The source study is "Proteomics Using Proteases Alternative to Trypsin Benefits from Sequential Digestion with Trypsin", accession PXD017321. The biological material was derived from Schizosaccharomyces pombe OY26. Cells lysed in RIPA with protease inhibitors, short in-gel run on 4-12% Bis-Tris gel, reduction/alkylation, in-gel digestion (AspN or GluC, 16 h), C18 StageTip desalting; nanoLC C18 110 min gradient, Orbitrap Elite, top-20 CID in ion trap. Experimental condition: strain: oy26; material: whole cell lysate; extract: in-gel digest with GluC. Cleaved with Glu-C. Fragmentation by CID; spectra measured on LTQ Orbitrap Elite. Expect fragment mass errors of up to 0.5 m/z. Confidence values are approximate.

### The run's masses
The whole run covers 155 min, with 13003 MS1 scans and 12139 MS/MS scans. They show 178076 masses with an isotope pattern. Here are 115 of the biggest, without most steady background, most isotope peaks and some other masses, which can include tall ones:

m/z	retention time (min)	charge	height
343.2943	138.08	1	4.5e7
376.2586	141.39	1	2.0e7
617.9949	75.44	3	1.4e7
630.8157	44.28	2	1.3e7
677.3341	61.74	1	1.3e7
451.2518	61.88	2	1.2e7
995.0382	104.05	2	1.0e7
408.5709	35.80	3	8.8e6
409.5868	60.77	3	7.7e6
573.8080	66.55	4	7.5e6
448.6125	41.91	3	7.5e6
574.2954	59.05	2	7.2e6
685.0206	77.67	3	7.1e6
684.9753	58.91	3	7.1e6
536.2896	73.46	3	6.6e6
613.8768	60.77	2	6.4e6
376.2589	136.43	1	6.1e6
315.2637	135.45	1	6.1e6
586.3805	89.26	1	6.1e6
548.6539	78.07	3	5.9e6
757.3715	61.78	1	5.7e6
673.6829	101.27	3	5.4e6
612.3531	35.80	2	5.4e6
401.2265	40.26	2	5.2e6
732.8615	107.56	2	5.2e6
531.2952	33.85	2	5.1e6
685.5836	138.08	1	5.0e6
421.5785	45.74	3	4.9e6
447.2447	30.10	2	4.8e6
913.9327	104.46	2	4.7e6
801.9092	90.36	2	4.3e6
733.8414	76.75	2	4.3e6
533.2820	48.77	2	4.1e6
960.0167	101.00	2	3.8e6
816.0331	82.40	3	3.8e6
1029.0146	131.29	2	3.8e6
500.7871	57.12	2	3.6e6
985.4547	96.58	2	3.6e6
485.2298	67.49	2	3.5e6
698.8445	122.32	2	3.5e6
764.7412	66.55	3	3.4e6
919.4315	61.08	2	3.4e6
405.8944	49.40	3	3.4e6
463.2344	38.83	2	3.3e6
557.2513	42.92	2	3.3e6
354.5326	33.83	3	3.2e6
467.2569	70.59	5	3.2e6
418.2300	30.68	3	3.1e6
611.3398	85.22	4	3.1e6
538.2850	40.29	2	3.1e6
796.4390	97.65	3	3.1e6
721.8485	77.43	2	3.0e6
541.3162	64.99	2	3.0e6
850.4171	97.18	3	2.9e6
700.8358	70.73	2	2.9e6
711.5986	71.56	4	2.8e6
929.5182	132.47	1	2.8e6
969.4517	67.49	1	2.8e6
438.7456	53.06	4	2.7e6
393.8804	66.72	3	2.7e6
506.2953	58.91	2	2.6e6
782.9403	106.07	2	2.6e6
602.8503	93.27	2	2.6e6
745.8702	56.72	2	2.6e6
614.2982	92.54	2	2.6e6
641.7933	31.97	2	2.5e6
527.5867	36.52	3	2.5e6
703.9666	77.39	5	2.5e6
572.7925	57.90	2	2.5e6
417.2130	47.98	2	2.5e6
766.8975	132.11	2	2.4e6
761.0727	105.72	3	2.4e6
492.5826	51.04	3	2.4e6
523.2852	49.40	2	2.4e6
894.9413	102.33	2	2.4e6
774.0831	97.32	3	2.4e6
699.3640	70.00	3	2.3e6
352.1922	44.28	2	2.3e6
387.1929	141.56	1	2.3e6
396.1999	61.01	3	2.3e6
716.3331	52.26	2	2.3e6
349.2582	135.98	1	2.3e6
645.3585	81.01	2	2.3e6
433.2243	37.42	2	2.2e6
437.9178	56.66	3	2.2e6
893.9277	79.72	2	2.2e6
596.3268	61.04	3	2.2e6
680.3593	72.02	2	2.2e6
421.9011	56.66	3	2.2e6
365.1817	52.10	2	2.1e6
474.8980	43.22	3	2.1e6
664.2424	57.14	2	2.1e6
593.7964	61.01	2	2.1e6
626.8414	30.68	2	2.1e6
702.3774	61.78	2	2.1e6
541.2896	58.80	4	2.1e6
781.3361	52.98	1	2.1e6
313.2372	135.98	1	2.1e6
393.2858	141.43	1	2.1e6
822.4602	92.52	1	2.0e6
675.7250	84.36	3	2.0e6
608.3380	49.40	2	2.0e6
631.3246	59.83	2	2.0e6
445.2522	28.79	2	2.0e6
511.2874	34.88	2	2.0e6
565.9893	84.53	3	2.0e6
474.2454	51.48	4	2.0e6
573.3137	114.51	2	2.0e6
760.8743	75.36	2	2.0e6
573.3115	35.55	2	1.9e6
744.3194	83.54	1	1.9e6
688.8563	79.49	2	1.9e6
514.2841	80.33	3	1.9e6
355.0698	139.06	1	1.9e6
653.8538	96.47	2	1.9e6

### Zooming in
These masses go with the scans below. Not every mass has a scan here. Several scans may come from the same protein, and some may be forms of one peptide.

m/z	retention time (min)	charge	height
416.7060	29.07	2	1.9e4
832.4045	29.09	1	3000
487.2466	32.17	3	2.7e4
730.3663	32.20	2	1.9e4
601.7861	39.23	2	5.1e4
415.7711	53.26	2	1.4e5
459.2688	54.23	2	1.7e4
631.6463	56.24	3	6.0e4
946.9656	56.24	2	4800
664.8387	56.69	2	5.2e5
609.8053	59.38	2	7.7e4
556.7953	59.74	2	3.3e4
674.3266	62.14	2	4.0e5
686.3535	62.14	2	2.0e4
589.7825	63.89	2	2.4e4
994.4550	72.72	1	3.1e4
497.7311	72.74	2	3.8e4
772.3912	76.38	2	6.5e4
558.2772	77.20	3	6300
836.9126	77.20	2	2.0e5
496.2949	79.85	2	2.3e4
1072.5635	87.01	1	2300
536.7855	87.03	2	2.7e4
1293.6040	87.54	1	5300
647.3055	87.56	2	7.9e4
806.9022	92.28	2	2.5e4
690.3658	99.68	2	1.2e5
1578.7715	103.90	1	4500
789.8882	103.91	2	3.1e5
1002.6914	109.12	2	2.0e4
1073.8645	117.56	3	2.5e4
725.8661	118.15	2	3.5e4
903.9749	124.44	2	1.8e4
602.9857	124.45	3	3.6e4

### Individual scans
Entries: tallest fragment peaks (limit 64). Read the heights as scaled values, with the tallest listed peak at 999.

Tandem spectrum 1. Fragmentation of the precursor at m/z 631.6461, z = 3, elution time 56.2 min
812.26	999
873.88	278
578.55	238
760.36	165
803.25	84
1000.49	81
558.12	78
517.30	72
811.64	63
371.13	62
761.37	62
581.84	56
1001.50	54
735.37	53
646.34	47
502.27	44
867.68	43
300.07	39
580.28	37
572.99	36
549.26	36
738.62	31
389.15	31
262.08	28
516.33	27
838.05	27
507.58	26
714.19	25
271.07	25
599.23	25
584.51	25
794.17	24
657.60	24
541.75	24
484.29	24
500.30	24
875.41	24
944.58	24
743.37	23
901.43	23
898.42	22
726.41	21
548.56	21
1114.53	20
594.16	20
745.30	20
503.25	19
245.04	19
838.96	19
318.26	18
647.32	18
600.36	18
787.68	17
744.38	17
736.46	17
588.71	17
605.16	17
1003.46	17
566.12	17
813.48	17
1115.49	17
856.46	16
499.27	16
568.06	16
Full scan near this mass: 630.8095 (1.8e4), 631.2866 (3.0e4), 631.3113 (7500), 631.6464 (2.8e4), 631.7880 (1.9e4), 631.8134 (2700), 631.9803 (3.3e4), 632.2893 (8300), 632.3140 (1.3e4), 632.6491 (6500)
Assigned peaks: y(7) 735.37 | y(8) +Y 898.42 | y(15)(2+) 812.26 | b(3) +AAQ 271.07 | b(6) +PVL 580.28 | b(16)(2+) 838.05 | b(17)(2+) +A 873.88 | y(16)-H2O(3+) 578.55 | y(15)-H2O(2+) or y(15)-NH3(2+) 803.25 | y(7) isotope 736.46
Proposed peptide: AAQPVLKASEYDGDKTAE (0.99)
Source protein: Dynein light chain Tctex-type (dlc1, Q9UTS6)

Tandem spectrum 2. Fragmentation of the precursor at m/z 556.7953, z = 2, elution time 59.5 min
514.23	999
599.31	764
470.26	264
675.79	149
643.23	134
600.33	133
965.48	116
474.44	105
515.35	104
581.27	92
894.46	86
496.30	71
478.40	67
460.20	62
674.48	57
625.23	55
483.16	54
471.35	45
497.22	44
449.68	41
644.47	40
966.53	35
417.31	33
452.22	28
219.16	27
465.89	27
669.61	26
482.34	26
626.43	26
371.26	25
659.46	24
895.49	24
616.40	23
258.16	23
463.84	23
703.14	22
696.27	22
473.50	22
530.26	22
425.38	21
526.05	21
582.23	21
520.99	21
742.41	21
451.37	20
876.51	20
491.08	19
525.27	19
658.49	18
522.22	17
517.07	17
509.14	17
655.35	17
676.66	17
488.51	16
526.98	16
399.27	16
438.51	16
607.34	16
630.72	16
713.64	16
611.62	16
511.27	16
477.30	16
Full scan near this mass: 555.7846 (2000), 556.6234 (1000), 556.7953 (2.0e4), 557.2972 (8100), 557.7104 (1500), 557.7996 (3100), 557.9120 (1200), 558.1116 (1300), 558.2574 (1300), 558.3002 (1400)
Assigned peaks: y(2) +AE 219.16 | y(4) +PT 417.31 | y(5) +P 514.23 | y(6) +E 643.23 | y(7) +V 742.41 | b(2) +KE 258.16 | b(3) +L 371.26 | b(4) +V 470.26 | b(5) +E 599.31 | b(6) +P 696.27 | b(8) +PT 894.46 | b(9) +A 965.48 | y(5)-H2O 496.30 | y(6)-H2O 625.23 | b(4)-H2O 452.22 | b(5)-H2O 581.27 | b(8)-H2O 876.51 | b(9)-H2O(2+) 474.44 | b(4) isotope 471.35 | y(5) isotope 515.35 | b(5) isotope 600.33 | b(8) isotope 895.49
Proposed peptide: KELVEPPTAE (0.99)
Source protein: Upstream activation factor subunit spp27 (spp27, O74503)

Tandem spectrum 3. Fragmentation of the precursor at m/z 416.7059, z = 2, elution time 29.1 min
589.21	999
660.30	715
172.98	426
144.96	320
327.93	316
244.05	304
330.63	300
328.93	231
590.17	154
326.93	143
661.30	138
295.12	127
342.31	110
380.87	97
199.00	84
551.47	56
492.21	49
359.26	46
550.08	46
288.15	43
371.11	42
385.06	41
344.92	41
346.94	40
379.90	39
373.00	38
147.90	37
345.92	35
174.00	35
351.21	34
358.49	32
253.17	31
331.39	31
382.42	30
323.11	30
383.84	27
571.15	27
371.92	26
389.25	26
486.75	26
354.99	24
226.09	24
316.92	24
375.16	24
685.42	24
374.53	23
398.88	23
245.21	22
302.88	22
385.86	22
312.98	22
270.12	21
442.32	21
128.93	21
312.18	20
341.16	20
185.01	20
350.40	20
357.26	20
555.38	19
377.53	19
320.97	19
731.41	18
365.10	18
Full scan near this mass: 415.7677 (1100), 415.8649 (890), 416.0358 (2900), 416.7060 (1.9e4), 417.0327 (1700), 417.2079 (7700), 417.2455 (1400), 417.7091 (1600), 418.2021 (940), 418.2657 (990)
Assigned peaks: y(1) +E 147.90 | y(4) +SEK 492.21 | y(5) +P 589.21 | y(5)(2+) 295.12 | y(6) +A 660.30 | y(6)(2+) 330.63 | b(2) +TA 172.98 | b(3) +A 244.05 | b(4) +P 341.16 | b(7) +SEK 685.42 | y(5)-H2O 571.15 | b(3)-H2O 226.09 | b(4)-H2O 323.11 | a(2) 144.96 | y(5) isotope 590.17 | y(6) isotope 661.30
Proposed peptide: TAAPSEKE (0.99)
Source protein: Upstream activation factor subunit spp27 (spp27, O74503)

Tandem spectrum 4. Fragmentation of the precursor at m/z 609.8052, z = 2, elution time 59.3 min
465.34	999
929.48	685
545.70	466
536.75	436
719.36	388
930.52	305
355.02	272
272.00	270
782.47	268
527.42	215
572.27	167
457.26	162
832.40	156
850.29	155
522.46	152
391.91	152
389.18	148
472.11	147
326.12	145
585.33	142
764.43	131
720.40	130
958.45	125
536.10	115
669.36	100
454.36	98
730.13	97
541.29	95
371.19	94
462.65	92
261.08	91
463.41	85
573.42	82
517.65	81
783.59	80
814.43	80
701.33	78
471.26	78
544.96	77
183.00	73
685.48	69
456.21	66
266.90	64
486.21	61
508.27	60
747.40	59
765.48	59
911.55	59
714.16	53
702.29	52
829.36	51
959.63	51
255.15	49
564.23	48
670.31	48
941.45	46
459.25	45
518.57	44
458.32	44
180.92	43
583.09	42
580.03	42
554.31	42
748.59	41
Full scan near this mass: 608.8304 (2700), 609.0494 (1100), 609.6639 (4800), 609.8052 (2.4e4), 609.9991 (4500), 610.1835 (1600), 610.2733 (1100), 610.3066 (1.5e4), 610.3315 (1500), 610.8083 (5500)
Assigned peaks: y(2) +LE 261.08 | y(3) +K 389.18 | y(6) +DSK 719.36 | y(7) +I 832.40 | y(8) +P 929.48 | y(8)(2+) 465.34 | y(9)(2+) +C[Carbamidomethyl] 545.70 | b(8) 958.45 | y(3)-H2O 371.19 | y(6)-H2O 701.33 | y(7)-H2O 814.43 | y(8)-H2O 911.55 | b(2)-H2O 272.00 | b(8)-NH3 941.45 | a(4) 472.11 | b(9)(2+) or y(9)-H2O(2+) 536.75 | y(6) isotope 720.40 | y(8) isotope 930.52 | b(8) isotope 959.63
Proposed peptide: [Acetyl]-SC[Carbamidomethyl]PIDSKKLE (0.99)
Source protein: Dynein light chain Tctex-type (dlc1, Q9UTS6)

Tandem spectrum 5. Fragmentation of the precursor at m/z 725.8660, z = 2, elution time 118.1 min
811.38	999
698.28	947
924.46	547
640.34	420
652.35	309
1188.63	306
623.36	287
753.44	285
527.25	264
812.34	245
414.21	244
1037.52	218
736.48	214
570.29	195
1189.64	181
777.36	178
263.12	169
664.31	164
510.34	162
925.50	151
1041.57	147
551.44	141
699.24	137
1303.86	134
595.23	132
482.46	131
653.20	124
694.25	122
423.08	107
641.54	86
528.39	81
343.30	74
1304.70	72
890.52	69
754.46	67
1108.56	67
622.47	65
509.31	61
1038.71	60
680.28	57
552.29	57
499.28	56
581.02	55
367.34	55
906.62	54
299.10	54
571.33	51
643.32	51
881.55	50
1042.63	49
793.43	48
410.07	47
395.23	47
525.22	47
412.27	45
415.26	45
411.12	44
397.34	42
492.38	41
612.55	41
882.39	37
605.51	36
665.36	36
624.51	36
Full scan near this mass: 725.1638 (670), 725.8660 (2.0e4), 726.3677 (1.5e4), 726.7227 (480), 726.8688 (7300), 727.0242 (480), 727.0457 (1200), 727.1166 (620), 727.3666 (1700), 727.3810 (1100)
Assigned peaks: y(2) +DE 263.12 | y(3) +F 410.07 | y(4) +C[Carbamidomethyl] 570.29 | y(5) +K 698.28 | y(6) +L 811.38 | y(7) +I 924.46 | y(8) +L 1037.52 | y(9) +A 1108.56 | b(3) +DLN 343.30 | b(4) +A 414.21 | b(5) +L 527.25 | b(6) +I 640.34 | b(7) +L 753.44 | b(8) +K 881.55 | b(9) +C[Carbamidomethyl] 1041.57 | b(10) +F 1188.63 | b(11)(2+) +D 652.35 | y(5)-H2O 680.28 | y(6)-H2O 793.43 | b(5)-H2O 509.31 | b(6)-H2O 622.47 | b(6)-NH3 623.36 | b(7)-NH3 736.48 | a(5) 499.28 | b(5)-NH3 or y(8)-H2O(2+) 510.34 | b(4) isotope 415.26 | b(5) isotope 528.39 | y(4) isotope 571.33 | b(6)-NH3 isotope 624.51 | y(5) isotope 699.24 | b(7) isotope 754.46 | y(6) isotope 812.34 | y(7) isotope 925.50 | y(8) isotope 1038.71 | b(9) isotope 1042.63 | b(10) isotope 1189.64
Proposed peptide: DLNALILKC[Carbamidomethyl]FDE (0.99)
Source protein: Upstream activation factor subunit spp27 (spp27, O74503)

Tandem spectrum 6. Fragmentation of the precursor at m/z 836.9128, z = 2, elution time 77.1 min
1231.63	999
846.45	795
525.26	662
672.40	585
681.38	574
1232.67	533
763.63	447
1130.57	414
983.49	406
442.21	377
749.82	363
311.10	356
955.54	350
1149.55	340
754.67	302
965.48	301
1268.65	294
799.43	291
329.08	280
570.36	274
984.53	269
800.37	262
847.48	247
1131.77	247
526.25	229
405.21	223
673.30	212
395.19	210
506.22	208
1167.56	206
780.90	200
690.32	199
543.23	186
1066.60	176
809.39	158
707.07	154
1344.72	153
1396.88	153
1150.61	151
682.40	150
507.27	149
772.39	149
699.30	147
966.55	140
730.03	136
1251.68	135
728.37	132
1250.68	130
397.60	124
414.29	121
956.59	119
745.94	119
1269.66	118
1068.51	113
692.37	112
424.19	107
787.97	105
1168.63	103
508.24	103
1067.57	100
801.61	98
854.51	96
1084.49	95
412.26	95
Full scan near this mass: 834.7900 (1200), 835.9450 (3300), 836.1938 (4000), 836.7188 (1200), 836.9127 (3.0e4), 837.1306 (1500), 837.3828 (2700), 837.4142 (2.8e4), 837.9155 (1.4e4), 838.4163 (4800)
Assigned peaks: y(3) +KEE 405.21 | y(4) +T 506.22 | y(6) +SV 692.37 | y(8) +PG 846.45 | y(9) +H 983.49 | y(10) +F 1130.57 | y(11) +T 1231.63 | y(12) +I 1344.72 | y(13)(2+) +N 730.03 | b(3) +[Acetyl]-ATN 329.08 | b(4) +I 442.21 | b(5) +T 543.23 | b(6) +F 690.32 | b(10) 1068.51 | b(11) +V 1167.56 | b(12) +T 1268.65 | b(13) +K 1396.88 | b(14)(2+) +E 763.63 | b(3)-H2O 311.10 | b(4)-H2O 424.19 | b(5)-H2O 525.26 | b(6)-H2O 672.40 | b(7)-H2O 809.39 | b(11)-H2O 1149.55 | b(12)-H2O 1250.68 | b(12)-NH3 1251.68 | a(4) 414.29 | a(7) 799.43 | y(8) isotope 847.48 | y(9) isotope 984.53 | y(10) isotope 1131.77 | b(11) isotope 1168.63 | y(11) isotope 1232.67 | b(12) isotope 1269.66
Proposed peptide: [Acetyl]-ATNITFHPGSVTKEE (0.99)
Source protein: Adenylyl-sulfate kinase (met14, Q9P7G9)

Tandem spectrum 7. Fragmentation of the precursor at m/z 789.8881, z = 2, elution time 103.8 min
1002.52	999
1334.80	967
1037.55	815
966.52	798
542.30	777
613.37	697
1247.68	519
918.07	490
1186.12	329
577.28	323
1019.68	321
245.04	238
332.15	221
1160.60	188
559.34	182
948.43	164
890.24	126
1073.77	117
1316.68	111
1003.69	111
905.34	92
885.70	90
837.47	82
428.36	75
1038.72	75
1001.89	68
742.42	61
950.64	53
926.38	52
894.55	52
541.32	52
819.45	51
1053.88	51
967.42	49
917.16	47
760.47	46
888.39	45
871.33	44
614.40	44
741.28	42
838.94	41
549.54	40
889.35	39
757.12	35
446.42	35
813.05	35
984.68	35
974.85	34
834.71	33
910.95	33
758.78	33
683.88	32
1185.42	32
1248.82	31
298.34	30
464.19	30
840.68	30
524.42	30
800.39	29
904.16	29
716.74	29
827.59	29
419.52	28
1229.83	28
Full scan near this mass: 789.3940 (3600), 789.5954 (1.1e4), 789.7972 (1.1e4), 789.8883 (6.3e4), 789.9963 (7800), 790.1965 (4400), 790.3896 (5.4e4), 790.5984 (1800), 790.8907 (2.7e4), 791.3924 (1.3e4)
Assigned peaks: y(2) +PE 245.04 | y(3) +S 332.15 | y(5) +PI 542.30 | y(6) +A 613.37 | y(7) +E 742.42 | y(8) +Y 905.34 | y(9) +P 1002.52 | y(11) +SA 1160.60 | b(6) 577.28 | b(8) +PY 837.47 | b(9) +E 966.52 | b(10) +A 1037.55 | b(12) +PI 1247.68 | b(13) +S 1334.80 | b(6)-H2O 559.34 | b(8)-H2O 819.45 | b(9)-H2O 948.43 | b(13)-H2O 1316.68 | y(6) isotope 614.40 | b(9) isotope 967.42 | y(9) isotope 1003.69 | b(10) isotope 1038.72 | b(12) isotope 1248.82
Proposed peptide: FTGISAPYEAPISPE (0.99)
Source protein: Adenylyl-sulfate kinase (met14, Q9P7G9)

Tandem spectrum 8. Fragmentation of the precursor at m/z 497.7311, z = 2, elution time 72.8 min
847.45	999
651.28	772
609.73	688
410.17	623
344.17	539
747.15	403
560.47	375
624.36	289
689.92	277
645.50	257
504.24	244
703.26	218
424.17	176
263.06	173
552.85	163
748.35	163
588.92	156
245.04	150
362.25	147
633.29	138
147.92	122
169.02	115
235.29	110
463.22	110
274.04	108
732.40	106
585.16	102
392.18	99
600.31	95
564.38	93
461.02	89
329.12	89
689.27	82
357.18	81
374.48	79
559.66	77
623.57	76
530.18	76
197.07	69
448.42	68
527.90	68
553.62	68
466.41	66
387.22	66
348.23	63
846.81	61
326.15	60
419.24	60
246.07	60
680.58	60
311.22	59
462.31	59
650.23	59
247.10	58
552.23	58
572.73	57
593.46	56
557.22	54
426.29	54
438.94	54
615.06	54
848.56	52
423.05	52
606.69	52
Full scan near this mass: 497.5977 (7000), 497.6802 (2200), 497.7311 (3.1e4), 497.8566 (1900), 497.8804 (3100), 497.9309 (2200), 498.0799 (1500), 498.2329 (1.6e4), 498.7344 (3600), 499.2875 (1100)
Assigned peaks: y(2) +VE 247.10 | y(3) +P 344.17 | y(4) +C[Carbamidomethyl] 504.24 | y(5) +E 633.29 | y(6) +V 732.40 | b(2) +VY 263.06 | b(3) +V 362.25 | b(5) +EC[Carbamidomethyl] 651.28 | b(6) +P 748.35 | b(7) +V 847.45 | y(3)-H2O 326.15 | a(2) 235.29 | b(7) isotope 848.56
Proposed peptide: VYVEC[Carbamidomethyl]PVE (0.99)
Source protein: Adenylyl-sulfate kinase (met14, Q9P7G9)

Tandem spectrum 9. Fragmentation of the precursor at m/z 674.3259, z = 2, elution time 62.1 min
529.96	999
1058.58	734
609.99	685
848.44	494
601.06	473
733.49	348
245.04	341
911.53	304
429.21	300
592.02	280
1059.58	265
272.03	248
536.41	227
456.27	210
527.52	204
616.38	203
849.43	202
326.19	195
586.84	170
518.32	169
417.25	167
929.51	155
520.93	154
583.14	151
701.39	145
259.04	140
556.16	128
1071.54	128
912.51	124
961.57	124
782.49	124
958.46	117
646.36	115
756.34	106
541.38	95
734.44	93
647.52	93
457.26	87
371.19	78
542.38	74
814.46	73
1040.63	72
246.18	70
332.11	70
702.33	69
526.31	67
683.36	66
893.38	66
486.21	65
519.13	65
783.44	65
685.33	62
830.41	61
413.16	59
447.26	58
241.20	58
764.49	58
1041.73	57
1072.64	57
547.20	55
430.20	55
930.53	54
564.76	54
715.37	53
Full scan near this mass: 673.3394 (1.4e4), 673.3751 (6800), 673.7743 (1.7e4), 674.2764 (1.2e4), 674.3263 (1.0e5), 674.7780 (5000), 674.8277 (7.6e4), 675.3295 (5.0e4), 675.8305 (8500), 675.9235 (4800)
Against scan 4, the neutral mass is about 129.04 Da heavier. Recurring here: scan 4's b(8). Moved by the same mass, divided by the ion's charge: that scan's y(3) to 518.32 (y(4) here), y(6) to 848.44 (y(7) here), y(7) to 961.57 (y(8) here), y(8) to 1058.58 (y(9) here), y(8)(2+) to 529.96 (y(9)(2+) here).
Assigned peaks: y(4) 518.32 | y(5) +K 646.36 | y(6) +S 733.49 | y(7) +D 848.44 | y(8) +I 961.57 | y(9) +P 1058.58 | y(9)(2+) 529.96 | y(10)(2+) +C[Carbamidomethyl] 609.99 | b(8) 958.46 | b(9) +L 1071.54 | b(9)(2+) 536.41 | y(2)-H2O 259.04 | y(6)-H2O 715.37 | y(9)-H2O 1040.63 | b(2)-H2O 272.03 | b(10)(2+) or y(10)-H2O(2+) 601.06 | y(4) isotope 519.13 | y(6) isotope 734.44 | y(7) isotope 849.43 | y(9)-H2O isotope 1041.73 | y(9) isotope 1059.58 | b(9) isotope 1072.64
Proposed peptide: [Acetyl]-SC[Carbamidomethyl]PIDSKKLEE (0.99)
Source protein: Dynein light chain Tctex-type (dlc1, Q9UTS6)

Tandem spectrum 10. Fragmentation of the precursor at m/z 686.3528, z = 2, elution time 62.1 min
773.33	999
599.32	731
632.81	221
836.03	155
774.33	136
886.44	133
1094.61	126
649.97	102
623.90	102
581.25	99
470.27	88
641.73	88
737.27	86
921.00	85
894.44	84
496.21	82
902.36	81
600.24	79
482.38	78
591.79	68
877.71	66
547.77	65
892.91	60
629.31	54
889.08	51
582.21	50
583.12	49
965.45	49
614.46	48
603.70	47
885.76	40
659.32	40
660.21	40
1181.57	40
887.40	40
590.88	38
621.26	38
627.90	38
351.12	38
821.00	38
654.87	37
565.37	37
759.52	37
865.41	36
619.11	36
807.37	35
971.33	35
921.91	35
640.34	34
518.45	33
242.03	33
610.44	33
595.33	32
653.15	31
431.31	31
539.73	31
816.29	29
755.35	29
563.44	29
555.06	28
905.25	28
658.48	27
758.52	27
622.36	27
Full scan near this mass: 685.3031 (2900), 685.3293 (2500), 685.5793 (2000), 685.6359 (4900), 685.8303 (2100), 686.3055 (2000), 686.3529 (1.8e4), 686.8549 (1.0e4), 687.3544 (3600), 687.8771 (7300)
Compared with scan 2, this peptide measures about 259.12 Da heavier. The peaks in common include scan 2's b(4), b(5), b(8) and b(9). Moved by the same mass: scan 2's y(5) to 773.33 (y(8) here), y(6) to 902.36 (y(9) here).
Assigned peaks: y(8) 773.33 | y(9) +E 902.36 | b(4) 470.27 | b(5) +E 599.32 | b(8) +PPT 894.44 | b(9) +A 965.45 | b(10) +E 1094.61 | b(11) +S 1181.57 | b(12)(2+) +T 641.73 | y(8)-H2O 755.35 | b(5)-H2O 581.25 | b(12)-H2O(2+) 632.81 | b(5) isotope 600.24 | y(8) isotope 774.33
Proposed peptide: KELVEPPTAESTA (0.99)
Source protein: Upstream activation factor subunit spp27 (spp27, O74503)

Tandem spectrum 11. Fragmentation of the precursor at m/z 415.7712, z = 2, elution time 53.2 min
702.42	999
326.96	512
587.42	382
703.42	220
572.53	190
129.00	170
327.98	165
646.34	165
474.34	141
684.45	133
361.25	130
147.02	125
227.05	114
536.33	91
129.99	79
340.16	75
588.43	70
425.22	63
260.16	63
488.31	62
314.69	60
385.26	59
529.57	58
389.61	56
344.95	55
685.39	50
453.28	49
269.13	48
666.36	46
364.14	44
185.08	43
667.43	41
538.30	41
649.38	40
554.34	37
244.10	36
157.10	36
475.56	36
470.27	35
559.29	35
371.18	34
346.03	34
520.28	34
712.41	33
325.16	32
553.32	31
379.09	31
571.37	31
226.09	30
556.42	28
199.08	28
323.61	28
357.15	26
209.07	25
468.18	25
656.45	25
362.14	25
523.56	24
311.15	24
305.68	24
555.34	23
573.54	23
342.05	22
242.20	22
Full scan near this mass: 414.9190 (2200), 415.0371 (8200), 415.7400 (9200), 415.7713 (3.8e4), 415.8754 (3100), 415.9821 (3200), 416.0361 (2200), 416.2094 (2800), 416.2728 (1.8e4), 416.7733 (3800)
Assigned peaks: y(1) +K 147.02 | y(2) +L 260.16 | y(3) +T 361.25 | y(4) +I 474.34 | y(5) +L 587.42 | y(6) +D 702.42 | b(2) +KD 244.10 | b(3) +L 357.15 | b(4) +I 470.27 | b(5) +T 571.37 | b(6) +L 684.45 | y(2)-H2O 242.20 | b(2)-H2O 226.09 | b(2)-NH3 227.05 | b(3)-NH3 340.16 | b(4)-NH3 453.28 | b(5)-H2O 553.32 | b(5)-NH3 554.34 | y(3) isotope 362.14 | y(5) isotope 588.43 | y(6) isotope 703.42
Proposed peptide: KDLITLK (0.99)
Source protein: Adenylyl-sulfate kinase (met14, Q9P7G9)

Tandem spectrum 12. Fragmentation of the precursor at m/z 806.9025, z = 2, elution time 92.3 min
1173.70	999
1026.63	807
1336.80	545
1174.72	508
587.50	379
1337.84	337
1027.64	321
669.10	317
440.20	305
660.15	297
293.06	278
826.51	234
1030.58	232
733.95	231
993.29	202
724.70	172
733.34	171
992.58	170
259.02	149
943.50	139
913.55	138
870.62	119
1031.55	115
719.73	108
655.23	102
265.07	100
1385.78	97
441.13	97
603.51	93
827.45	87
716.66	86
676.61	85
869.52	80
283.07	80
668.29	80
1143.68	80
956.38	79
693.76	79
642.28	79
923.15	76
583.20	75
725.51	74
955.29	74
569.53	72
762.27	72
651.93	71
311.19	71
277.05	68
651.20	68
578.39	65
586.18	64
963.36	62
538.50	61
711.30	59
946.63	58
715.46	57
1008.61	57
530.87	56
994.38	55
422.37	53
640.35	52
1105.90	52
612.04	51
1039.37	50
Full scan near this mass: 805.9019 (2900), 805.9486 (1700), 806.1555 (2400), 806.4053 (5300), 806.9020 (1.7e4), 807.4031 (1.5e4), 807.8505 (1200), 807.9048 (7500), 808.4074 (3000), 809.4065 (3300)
Assigned peaks: y(2) +EE 277.05 | y(3) +Y 440.20 | y(7) 943.50 | y(8) +S 1030.58 | y(9) +L 1143.68 | y(11) +NQ 1385.78 | b(7) 826.51 | b(8) +S 913.55 | b(9) +L 1026.63 | b(10) +F 1173.70 | b(10)(2+) 587.50 | b(11) +Y 1336.80 | b(11)(2+) 669.10 | b(12)(2+) +E 733.34 | b(9)-H2O 1008.61 | y(3) isotope 441.13 | b(7) isotope 827.45 | b(9) isotope 1027.64 | y(8) isotope 1031.55 | b(10) isotope 1174.72 | b(11) isotope 1337.84
Proposed peptide: NINQLSRSLFYEE (0.99)
Source protein: tRNA pseudouridine synthase 1 (pus1, O94396)

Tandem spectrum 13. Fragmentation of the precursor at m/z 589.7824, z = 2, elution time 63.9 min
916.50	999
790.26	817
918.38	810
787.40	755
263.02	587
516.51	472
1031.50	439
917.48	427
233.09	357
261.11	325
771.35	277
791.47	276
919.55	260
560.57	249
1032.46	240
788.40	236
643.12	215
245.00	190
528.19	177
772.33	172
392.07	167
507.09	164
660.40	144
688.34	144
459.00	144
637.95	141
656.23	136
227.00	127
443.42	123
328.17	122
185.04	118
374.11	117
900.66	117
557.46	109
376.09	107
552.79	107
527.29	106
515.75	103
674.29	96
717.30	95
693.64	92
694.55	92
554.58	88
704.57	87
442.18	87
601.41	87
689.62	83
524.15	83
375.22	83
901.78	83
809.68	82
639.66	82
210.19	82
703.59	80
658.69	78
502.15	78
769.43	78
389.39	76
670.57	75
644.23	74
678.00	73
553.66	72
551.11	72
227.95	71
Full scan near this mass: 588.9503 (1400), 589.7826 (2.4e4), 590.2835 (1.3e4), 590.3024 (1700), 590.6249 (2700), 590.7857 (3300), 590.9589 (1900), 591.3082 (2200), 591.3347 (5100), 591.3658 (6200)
Assigned peaks: y(2) +DE 263.02 | y(3) +E 392.07 | y(7) 790.26 | y(8) +K 918.38 | y(9) +L 1031.50 | b(2) +FL 261.11 | b(3) +K 389.39 | b(5) +PD 601.41 | b(6) +S 688.34 | b(7) +V 787.40 | b(8) +E 916.50 | y(2)-H2O 245.00 | y(3)-H2O 374.11 | b(7)-H2O 769.43 | a(2) 233.09 | y(9)(2+) or b(9)(2+) 516.51 | b(7) isotope 788.40 | b(8) isotope 917.48 | y(8) isotope 919.55 | y(9) isotope 1032.46
Proposed peptide: FLKPDSVEDE (0.99)
Source protein: tRNA pseudouridine synthase 1 (pus1, O94396)

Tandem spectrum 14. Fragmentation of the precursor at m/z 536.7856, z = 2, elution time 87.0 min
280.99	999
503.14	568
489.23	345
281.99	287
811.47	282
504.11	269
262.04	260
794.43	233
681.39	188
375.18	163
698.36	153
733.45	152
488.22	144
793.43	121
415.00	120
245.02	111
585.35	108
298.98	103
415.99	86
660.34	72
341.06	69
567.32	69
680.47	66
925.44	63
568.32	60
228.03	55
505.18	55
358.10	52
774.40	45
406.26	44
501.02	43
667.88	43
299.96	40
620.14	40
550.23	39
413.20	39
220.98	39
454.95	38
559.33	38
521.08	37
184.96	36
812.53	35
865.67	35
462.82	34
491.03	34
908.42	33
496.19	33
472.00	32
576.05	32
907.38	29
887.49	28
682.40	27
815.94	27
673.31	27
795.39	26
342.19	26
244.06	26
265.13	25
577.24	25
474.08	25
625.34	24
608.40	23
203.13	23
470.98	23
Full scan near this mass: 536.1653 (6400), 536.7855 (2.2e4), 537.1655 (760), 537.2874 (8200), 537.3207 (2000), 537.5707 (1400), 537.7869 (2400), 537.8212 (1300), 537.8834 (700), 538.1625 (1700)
Assigned peaks: y(2) +NE 262.04 | y(3) +I 375.18 | y(4) +L 488.22 | y(5) +A 559.33 | y(6) +T 660.34 | y(7) +N 774.40 | y(8) +L 887.49 | b(4) 413.20 | b(6) +TA 585.35 | b(7) +L 698.36 | b(8) +I 811.47 | b(9) +N 925.44 | y(2)-H2O 244.06 | y(2)-NH3 245.02 | y(3)-NH3 358.10 | b(3)-H2O 280.99 | b(5)-H2O 496.19 | b(6)-H2O 567.32 | b(7)-NH3 681.39 | b(8)-H2O 793.43 | b(8)-NH3 794.43 | b(9)-NH3 908.42 | b(7)-NH3 isotope 682.40 | b(8)-NH3 isotope 795.39 | b(8) isotope 812.53
Proposed peptide: NALNTALINE (0.99)
Source protein: Poly(A) polymerase pla1 (pla1, Q10295)

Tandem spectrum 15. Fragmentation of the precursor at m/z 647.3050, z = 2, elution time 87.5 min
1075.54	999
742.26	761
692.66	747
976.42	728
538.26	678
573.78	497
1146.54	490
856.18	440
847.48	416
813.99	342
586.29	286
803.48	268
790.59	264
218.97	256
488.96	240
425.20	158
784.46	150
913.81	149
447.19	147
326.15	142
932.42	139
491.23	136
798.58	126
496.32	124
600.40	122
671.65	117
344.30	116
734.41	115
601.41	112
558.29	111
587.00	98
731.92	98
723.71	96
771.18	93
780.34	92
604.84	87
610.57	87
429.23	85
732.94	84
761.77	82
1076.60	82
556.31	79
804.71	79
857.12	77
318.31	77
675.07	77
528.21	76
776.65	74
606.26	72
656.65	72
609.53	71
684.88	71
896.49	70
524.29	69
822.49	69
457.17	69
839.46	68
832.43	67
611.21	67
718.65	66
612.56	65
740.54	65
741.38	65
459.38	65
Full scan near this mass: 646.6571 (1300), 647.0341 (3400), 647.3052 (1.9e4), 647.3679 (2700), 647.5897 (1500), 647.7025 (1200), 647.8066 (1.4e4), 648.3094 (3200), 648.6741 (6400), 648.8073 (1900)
Compared with scan 8, this peptide measures about 299.15 Da heavier. The peaks in common include that scan's b(7). Shifted by that mass: scan 8's y(4) to 803.48 (y(7) here), y(5) to 932.42 (y(8) here).
Assigned peaks: y(2) +AE 218.97 | y(3) +V 318.31 | y(4) +E 447.19 | y(7) +C[Carbamidomethyl]PV 803.48 | y(8) +E 932.42 | b(4) 491.23 | b(7) +C[Carbamidomethyl]PV 847.48 | b(8) +E 976.42 | b(9) +V 1075.54 | b(10) +A 1146.54 | y(4)-H2O 429.23 | y(5)-H2O 528.21 | b(3)-H2O 344.30 | b(9) isotope 1076.60
Proposed peptide: VYVEC[Carbamidomethyl]PVEVAE (0.99)
Source protein: Adenylyl-sulfate kinase (met14, Q9P7G9)

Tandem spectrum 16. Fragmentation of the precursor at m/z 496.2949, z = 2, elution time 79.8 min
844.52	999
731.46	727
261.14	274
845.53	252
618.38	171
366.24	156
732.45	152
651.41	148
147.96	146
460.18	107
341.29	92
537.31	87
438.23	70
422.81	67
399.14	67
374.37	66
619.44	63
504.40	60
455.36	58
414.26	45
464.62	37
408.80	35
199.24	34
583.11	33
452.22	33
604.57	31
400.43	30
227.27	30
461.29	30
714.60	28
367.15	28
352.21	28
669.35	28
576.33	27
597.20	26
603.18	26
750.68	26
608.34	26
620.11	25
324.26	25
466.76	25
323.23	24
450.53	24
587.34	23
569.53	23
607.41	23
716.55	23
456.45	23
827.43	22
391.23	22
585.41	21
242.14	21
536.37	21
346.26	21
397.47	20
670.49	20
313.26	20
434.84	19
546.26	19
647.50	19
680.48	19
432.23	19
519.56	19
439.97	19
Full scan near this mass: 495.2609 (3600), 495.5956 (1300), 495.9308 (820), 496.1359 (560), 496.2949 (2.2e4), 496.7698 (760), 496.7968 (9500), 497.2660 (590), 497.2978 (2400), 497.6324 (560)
Assigned peaks: y(1) +E 147.96 | y(2) +L 261.14 | y(3) +L 374.37 | y(4) +Y 537.31 | y(5) +N 651.41 | b(2) +KI 242.14 | b(3) +V 341.29 | b(4) +N 455.36 | b(5) +Y 618.38 | b(6) +L 731.46 | b(6)(2+) 366.24 | b(7) +L 844.52 | b(3)-H2O 323.23 | b(3)-NH3 324.26 | b(4)-NH3 438.23 | b(7)-NH3 827.43 | a(3) 313.26 | b(4) isotope 456.45 | b(5) isotope 619.44
Proposed peptide: KIVNYLLE (0.99)
Source protein: Adenylyl-sulfate kinase (met14, Q9P7G9)

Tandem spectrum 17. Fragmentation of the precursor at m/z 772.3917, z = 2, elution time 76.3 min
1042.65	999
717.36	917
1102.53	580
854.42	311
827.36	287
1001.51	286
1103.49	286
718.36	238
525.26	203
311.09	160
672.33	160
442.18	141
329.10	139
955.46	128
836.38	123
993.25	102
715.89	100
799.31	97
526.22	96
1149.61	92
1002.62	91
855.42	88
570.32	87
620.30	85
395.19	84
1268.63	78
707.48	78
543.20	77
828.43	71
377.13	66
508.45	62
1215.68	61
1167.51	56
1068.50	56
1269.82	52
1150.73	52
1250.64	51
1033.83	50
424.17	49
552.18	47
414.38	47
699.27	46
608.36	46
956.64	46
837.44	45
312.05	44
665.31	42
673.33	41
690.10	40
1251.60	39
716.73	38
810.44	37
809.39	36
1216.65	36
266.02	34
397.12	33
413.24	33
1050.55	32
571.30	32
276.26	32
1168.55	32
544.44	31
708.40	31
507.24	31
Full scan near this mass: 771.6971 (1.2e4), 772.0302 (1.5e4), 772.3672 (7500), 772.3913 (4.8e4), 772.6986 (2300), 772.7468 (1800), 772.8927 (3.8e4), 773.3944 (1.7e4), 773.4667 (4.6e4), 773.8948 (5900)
Relative to scan 6, this peptide measures about 129.04 Da lighter. The peaks in common include scan 6's b(3), b(4), b(5), b(10), b(11) and b(12). Moved by the same mass: scan 6's y(3) to 276.26 (y(2) here), y(4) to 377.13 (y(3) here), y(8) to 717.36 (y(7) here), y(9) to 854.42 (y(8) here), y(10) to 1001.51 (y(9) here).
Assigned peaks: y(2) +KE 276.26 | y(3) +T 377.13 | y(6) +GSV 620.30 | y(7) +P 717.36 | y(8) +H 854.42 | y(9) +F 1001.51 | y(10) +T 1102.53 | y(11) +I 1215.68 | y(11)(2+) 608.36 | y(12)(2+) +N 665.31 | y(13)(2+) +T 715.89 | b(3) +[Acetyl]-ATN 329.10 | b(4) +I 442.18 | b(5) +T 543.20 | b(7) +FH 827.36 | b(10) +PGS 1068.50 | b(11) +V 1167.51 | b(12) +T 1268.63 | y(7)-H2O 699.27 | y(8)-H2O 836.38 | b(3)-H2O 311.09 | b(4)-H2O 424.17 | b(5)-H2O 525.26 | b(6)-H2O 672.33 | b(7)-H2O 809.39 | b(7)-NH3 810.44 | b(10)-H2O 1050.55 | b(11)-H2O 1149.61 | b(12)-H2O 1250.64 | y(7) isotope 718.36 | b(7) isotope 828.43 | y(8) isotope 855.42 | y(9) isotope 1002.62 | y(10) isotope 1103.49 | b(11)-H2O isotope 1150.73 | b(11) isotope 1168.55 | y(11) isotope 1216.65 | b(12) isotope 1269.82
Proposed peptide: [Acetyl]-ATNITFHPGSVTKE (0.99)
Source protein: Adenylyl-sulfate kinase (met14, Q9P7G9)

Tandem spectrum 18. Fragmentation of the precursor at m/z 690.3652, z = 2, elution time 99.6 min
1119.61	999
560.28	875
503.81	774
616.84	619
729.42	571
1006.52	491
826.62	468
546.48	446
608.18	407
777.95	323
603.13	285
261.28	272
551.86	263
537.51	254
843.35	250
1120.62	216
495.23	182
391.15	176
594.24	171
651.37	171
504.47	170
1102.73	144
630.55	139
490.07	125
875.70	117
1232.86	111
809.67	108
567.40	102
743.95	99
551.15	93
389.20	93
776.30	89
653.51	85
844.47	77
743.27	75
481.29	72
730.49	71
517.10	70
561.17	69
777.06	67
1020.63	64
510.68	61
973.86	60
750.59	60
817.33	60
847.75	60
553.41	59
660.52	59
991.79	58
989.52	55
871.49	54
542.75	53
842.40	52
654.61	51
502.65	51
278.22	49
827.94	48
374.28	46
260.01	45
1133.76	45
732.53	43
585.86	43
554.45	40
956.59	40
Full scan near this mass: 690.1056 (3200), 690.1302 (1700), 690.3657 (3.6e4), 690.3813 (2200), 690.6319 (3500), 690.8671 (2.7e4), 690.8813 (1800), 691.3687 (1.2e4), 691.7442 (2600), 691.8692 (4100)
Against scan 16, the neutral mass is about 388.14 Da heavier. The peaks in common include that scan's y(2), y(3), y(4) and y(5). Shifted by that mass, divided by the ion's charge: scan 16's b(3) to 729.42 (b(6) here), b(4) to 843.35 (b(7) here), b(5) to 1006.52 (b(8) here), b(6) to 1119.61 (b(9) here), b(6)(2+) to 560.28 (b(9)(2+) here).
Assigned peaks: y(2) +LE 261.28 | y(3) +L 374.28 | y(4) +Y 537.51 | y(5) +N 651.37 | y(9) 1120.62 | b(2) +C[Carbamidomethyl]V 260.01 | b(3) +E 389.20 | b(6) +KIV 729.42 | b(7) +N 843.35 | b(8) +Y 1006.52 | b(8)(2+) 503.81 | b(9) +L 1119.61 | b(9)(2+) 560.28 | b(10)(2+) +L 616.84 | y(6)-H2O 732.53 | b(8)-NH3 989.52 | y(9)-H2O or b(9)-NH3 1102.73 | b(6) isotope 730.49 | b(7) isotope 844.47
Proposed peptide: C[Carbamidomethyl]VEKIVNYLLE (0.99)
Source protein: Adenylyl-sulfate kinase (met14, Q9P7G9)

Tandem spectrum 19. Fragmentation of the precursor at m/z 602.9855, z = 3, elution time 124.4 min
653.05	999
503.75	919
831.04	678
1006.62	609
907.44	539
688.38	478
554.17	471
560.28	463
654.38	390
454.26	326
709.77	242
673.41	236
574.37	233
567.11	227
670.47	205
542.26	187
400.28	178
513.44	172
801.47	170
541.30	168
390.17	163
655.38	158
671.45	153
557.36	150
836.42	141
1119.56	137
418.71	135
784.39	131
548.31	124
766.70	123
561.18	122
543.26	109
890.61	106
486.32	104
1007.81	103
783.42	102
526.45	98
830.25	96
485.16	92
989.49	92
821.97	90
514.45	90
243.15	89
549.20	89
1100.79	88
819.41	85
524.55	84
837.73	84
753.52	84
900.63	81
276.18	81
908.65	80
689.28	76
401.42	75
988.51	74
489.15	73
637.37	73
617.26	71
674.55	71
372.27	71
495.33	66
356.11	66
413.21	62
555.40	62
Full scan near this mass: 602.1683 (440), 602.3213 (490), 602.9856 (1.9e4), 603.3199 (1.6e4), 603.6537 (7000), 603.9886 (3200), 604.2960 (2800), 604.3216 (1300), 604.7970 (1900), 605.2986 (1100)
Assigned peaks: y(2) +KE 276.18 | y(3) +N 390.17 | y(5) +AL 574.37 | y(6) +N 688.38 | y(7) +L 801.47 | y(8) +V 900.63 | b(6) 673.41 | b(7) +Y 836.42 | b(8) +A 907.44 | b(8)(2+) 454.26 | b(9) +V 1006.62 | b(9)(2+) 503.75 | b(10) +L 1119.56 | b(11)(2+) +N 617.26 | b(12)(2+) +A 653.05 | b(14)(2+) +LN 766.70 | y(3)-H2O 372.27 | y(5)-NH3 557.36 | y(7)-H2O 783.42 | b(3)-H2O 356.11 | b(5)-H2O 542.26 | b(7)-NH3 819.41 | b(9)-H2O 988.51 | y(9)(2+) or y(4)-NH3 486.32 | b(5) or b(10)(2+) 560.28 | b(6) isotope 674.55 | y(6) isotope 689.28 | b(9) isotope 1007.81
Proposed peptide: MNQSVIYAVLNALNKE (0.99)
Source protein: Dynein light chain Tctex-type (dlc1, Q9UTS6)

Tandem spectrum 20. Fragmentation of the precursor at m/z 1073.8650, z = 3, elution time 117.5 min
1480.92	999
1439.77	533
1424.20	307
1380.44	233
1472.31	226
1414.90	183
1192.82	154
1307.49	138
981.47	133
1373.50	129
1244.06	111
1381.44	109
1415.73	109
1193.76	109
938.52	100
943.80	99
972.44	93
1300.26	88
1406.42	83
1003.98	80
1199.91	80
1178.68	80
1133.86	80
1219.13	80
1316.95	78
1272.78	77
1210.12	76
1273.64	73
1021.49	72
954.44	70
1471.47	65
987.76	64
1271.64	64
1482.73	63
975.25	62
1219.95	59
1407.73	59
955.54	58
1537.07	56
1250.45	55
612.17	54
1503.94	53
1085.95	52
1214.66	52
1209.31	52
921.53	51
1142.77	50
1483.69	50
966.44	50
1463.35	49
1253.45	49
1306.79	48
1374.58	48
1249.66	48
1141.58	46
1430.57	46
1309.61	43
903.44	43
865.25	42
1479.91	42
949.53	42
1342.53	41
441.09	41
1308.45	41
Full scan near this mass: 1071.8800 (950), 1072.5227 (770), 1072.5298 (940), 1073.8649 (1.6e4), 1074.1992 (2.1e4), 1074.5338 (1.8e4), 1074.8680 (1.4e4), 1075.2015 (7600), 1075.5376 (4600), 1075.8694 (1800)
Assigned peaks: nothing assigned
Proposed peptide: none found

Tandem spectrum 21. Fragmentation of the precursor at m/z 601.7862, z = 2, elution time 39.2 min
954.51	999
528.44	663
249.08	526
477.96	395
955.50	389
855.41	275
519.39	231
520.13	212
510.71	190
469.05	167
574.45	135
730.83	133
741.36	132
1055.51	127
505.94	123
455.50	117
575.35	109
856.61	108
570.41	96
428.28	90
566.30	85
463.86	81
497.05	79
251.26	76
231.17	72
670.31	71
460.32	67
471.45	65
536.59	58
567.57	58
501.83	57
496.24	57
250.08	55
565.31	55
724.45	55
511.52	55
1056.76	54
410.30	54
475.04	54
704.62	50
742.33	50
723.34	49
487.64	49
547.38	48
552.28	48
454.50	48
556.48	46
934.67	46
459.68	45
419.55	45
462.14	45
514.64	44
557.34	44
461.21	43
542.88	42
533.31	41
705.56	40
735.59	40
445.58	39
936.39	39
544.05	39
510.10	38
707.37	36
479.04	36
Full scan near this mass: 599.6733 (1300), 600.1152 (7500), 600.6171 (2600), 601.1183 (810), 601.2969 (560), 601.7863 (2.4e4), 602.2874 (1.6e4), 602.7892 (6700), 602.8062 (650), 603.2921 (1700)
Assigned peaks: y(2) +TE 249.08 | y(4) +NV 462.14 | y(5) +A 533.31 | y(7) +SS 707.37 | b(2) +LH 251.26 | b(5) +SSA 496.24 | b(7) +SS 670.31 | b(8) +A 741.36 | b(9) +N 855.41 | b(9)(2+) 428.28 | b(10) +V 954.51 | b(10)(2+) 477.96 | b(11) +T 1055.51 | b(11)(2+) 528.44 | y(2)-H2O 231.17 | b(6)-H2O 565.31 | b(6)-NH3 566.30 | b(8)-H2O 723.34 | b(10)-H2O 936.39 | b(8) isotope 742.33 | b(10) isotope 955.50
Proposed peptide: LHSSASSANVTE (0.99)
Source protein: E3 ubiquitin-protein ligase pub1 (pub1, Q92462)

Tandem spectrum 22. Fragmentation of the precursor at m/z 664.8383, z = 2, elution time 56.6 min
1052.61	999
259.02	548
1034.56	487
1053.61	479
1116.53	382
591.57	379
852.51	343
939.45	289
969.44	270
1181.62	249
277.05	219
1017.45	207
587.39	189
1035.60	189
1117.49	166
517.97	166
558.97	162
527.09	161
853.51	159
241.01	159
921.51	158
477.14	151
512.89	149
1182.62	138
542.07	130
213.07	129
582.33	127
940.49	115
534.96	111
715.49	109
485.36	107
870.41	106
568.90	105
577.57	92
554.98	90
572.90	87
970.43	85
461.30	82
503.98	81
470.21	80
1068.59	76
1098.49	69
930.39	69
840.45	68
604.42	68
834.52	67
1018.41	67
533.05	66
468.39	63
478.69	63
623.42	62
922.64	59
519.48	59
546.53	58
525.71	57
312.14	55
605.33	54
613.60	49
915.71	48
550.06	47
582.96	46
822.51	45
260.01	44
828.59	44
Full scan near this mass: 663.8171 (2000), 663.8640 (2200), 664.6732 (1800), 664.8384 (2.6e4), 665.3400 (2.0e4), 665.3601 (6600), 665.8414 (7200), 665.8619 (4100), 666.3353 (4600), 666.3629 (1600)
Assigned peaks: y(2) +EE 277.05 | y(4) +SI 477.14 | y(8) 930.39 | y(9) +S 1017.45 | y(10) +V 1116.53 | y(10)(2+) 558.97 | b(2) +IV 213.07 | b(3) +V 312.14 | b(6) +SSH 623.42 | b(8) +TQ 852.51 | b(9) +S 939.45 | b(9)(2+) 470.21 | b(10) +I 1052.61 | b(11) +E 1181.62 | b(11)(2+) 591.57 | y(10)-H2O 1098.49 | b(5)-H2O 468.39 | b(8)-H2O 834.52 | b(9)-H2O 921.51 | b(10)-H2O 1034.56 | b(8) isotope 853.51 | b(9)-H2O isotope 922.64 | b(9) isotope 940.49 | y(9) isotope 1018.41 | b(10)-H2O isotope 1035.60 | b(10) isotope 1053.61 | y(10) isotope 1117.49 | b(11) isotope 1182.62
Proposed peptide: IVVSSHTQSIEE (0.99)
Source protein: Adenylyl-sulfate kinase (met14, Q9P7G9)

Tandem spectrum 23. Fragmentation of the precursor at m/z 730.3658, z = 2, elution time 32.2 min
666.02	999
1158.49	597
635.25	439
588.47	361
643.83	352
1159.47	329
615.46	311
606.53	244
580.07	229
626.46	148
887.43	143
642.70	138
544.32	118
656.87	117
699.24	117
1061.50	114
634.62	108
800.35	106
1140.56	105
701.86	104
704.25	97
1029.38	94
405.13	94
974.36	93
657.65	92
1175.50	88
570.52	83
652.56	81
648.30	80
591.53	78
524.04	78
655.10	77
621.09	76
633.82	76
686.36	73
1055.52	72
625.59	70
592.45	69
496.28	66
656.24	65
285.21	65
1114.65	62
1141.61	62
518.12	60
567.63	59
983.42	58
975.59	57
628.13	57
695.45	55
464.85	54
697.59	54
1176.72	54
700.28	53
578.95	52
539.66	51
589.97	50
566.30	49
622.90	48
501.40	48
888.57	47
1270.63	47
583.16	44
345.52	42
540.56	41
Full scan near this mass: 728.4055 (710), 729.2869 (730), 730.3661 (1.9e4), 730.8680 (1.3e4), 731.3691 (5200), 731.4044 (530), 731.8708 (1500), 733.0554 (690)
Assigned peaks: y(3) +RTE 405.13 | y(9)(2+) 496.28 | y(11) +PS 1175.50 | y(11)(2+) 588.47 | y(12)(2+) +Q 652.56 | y(13)(2+) +V 701.86 | b(3) +GVQ 285.21 | b(11) 1055.52 | b(12)(2+) +R 606.53 | b(13)(2+) +T 656.87 | y(4)-NH3 544.32 | y(6)-NH3 686.36 | y(8)-NH3 887.43 | y(9)-NH3 974.36 | y(10)-NH3 1061.50 | y(11)-NH3 1158.49 | y(7)-NH3 or a(9) 800.35 | y(8)-NH3 isotope 888.57 | y(11)-NH3 isotope 1159.47
Proposed peptide: GVQPSSSNAARRTE (0.99)
Source protein: E3 ubiquitin-protein ligase pub1 (pub1, Q92462)

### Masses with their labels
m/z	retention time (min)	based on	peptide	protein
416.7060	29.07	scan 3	TAAPSEKE	spp27
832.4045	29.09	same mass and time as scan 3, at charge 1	TAAPSEKE	spp27
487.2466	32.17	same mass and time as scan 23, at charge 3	GVQPSSSNAARRTE	pub1
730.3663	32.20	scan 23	GVQPSSSNAARRTE	pub1
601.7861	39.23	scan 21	LHSSASSANVTE	pub1
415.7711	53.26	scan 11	KDLITLK	met14
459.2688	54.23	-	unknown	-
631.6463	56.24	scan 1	AAQPVLKASEYDGDKTAE	dlc1
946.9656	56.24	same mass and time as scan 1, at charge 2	AAQPVLKASEYDGDKTAE	dlc1
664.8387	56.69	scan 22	IVVSSHTQSIEE	met14
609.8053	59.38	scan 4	[Acetyl]-SC[Carbamidomethyl]PIDSKKLE	dlc1
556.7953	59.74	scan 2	KELVEPPTAE	spp27
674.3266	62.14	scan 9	[Acetyl]-SC[Carbamidomethyl]PIDSKKLEE	dlc1
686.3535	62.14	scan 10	KELVEPPTAESTA	spp27
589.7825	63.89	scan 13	FLKPDSVEDE	pus1
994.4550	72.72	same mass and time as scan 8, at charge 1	VYVEC[Carbamidomethyl]PVE	met14
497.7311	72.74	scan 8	VYVEC[Carbamidomethyl]PVE	met14
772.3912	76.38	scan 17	[Acetyl]-ATNITFHPGSVTKE	met14
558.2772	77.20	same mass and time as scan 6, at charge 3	[Acetyl]-ATNITFHPGSVTKEE	met14
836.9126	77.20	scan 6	[Acetyl]-ATNITFHPGSVTKEE	met14
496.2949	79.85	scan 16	KIVNYLLE	met14
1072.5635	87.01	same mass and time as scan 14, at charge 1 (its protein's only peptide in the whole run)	NALNTALINE	pla1 (rests on one peptide)
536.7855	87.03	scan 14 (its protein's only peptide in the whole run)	NALNTALINE	pla1 (rests on one peptide)
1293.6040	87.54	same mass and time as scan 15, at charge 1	VYVEC[Carbamidomethyl]PVEVAE	met14
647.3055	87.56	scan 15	VYVEC[Carbamidomethyl]PVEVAE	met14
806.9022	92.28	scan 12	NINQLSRSLFYEE	pus1
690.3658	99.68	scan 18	C[Carbamidomethyl]VEKIVNYLLE	met14
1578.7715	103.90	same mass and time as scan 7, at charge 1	FTGISAPYEAPISPE	met14
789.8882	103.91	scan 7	FTGISAPYEAPISPE	met14
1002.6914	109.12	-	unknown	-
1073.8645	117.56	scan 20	unknown	-
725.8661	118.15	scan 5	DLNALILKC[Carbamidomethyl]FDE	spp27
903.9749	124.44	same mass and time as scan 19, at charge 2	MNQSVIYAVLNALNKE	dlc1
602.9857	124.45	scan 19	MNQSVIYAVLNALNKE	dlc1

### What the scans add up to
- Scans 1, 4, 9 and 19: 4 peptides of Dynein light chain Tctex-type (dlc1, Q9UTS6). These scans cover residues 2-12 and 17-50 of its 111 residues.
- Scans 2, 3, 5 and 10: 4 peptides of Upstream activation factor subunit spp27 (spp27, O74503). These scans cover residues 43-62 and 221-233 of its 233 residues.
- Scans 6, 7, 8, 11, 15, 16, 17, 18 and 22: 9 peptides of Adenylyl-sulfate kinase (met14, Q9P7G9). These scans cover residues 2-16, 129-139 and 158-202 of its 202 residues.
- Scans 12 and 13: 2 peptides of tRNA pseudouridine synthase 1 (pus1, O94396). These scans cover residues 196-208 and 278-287 of its 534 residues.
- Scans 21 and 23: 2 peptides of E3 ubiquitin-protein ligase pub1 (pub1, Q92462). These scans cover residues 249-274 of its 767 residues.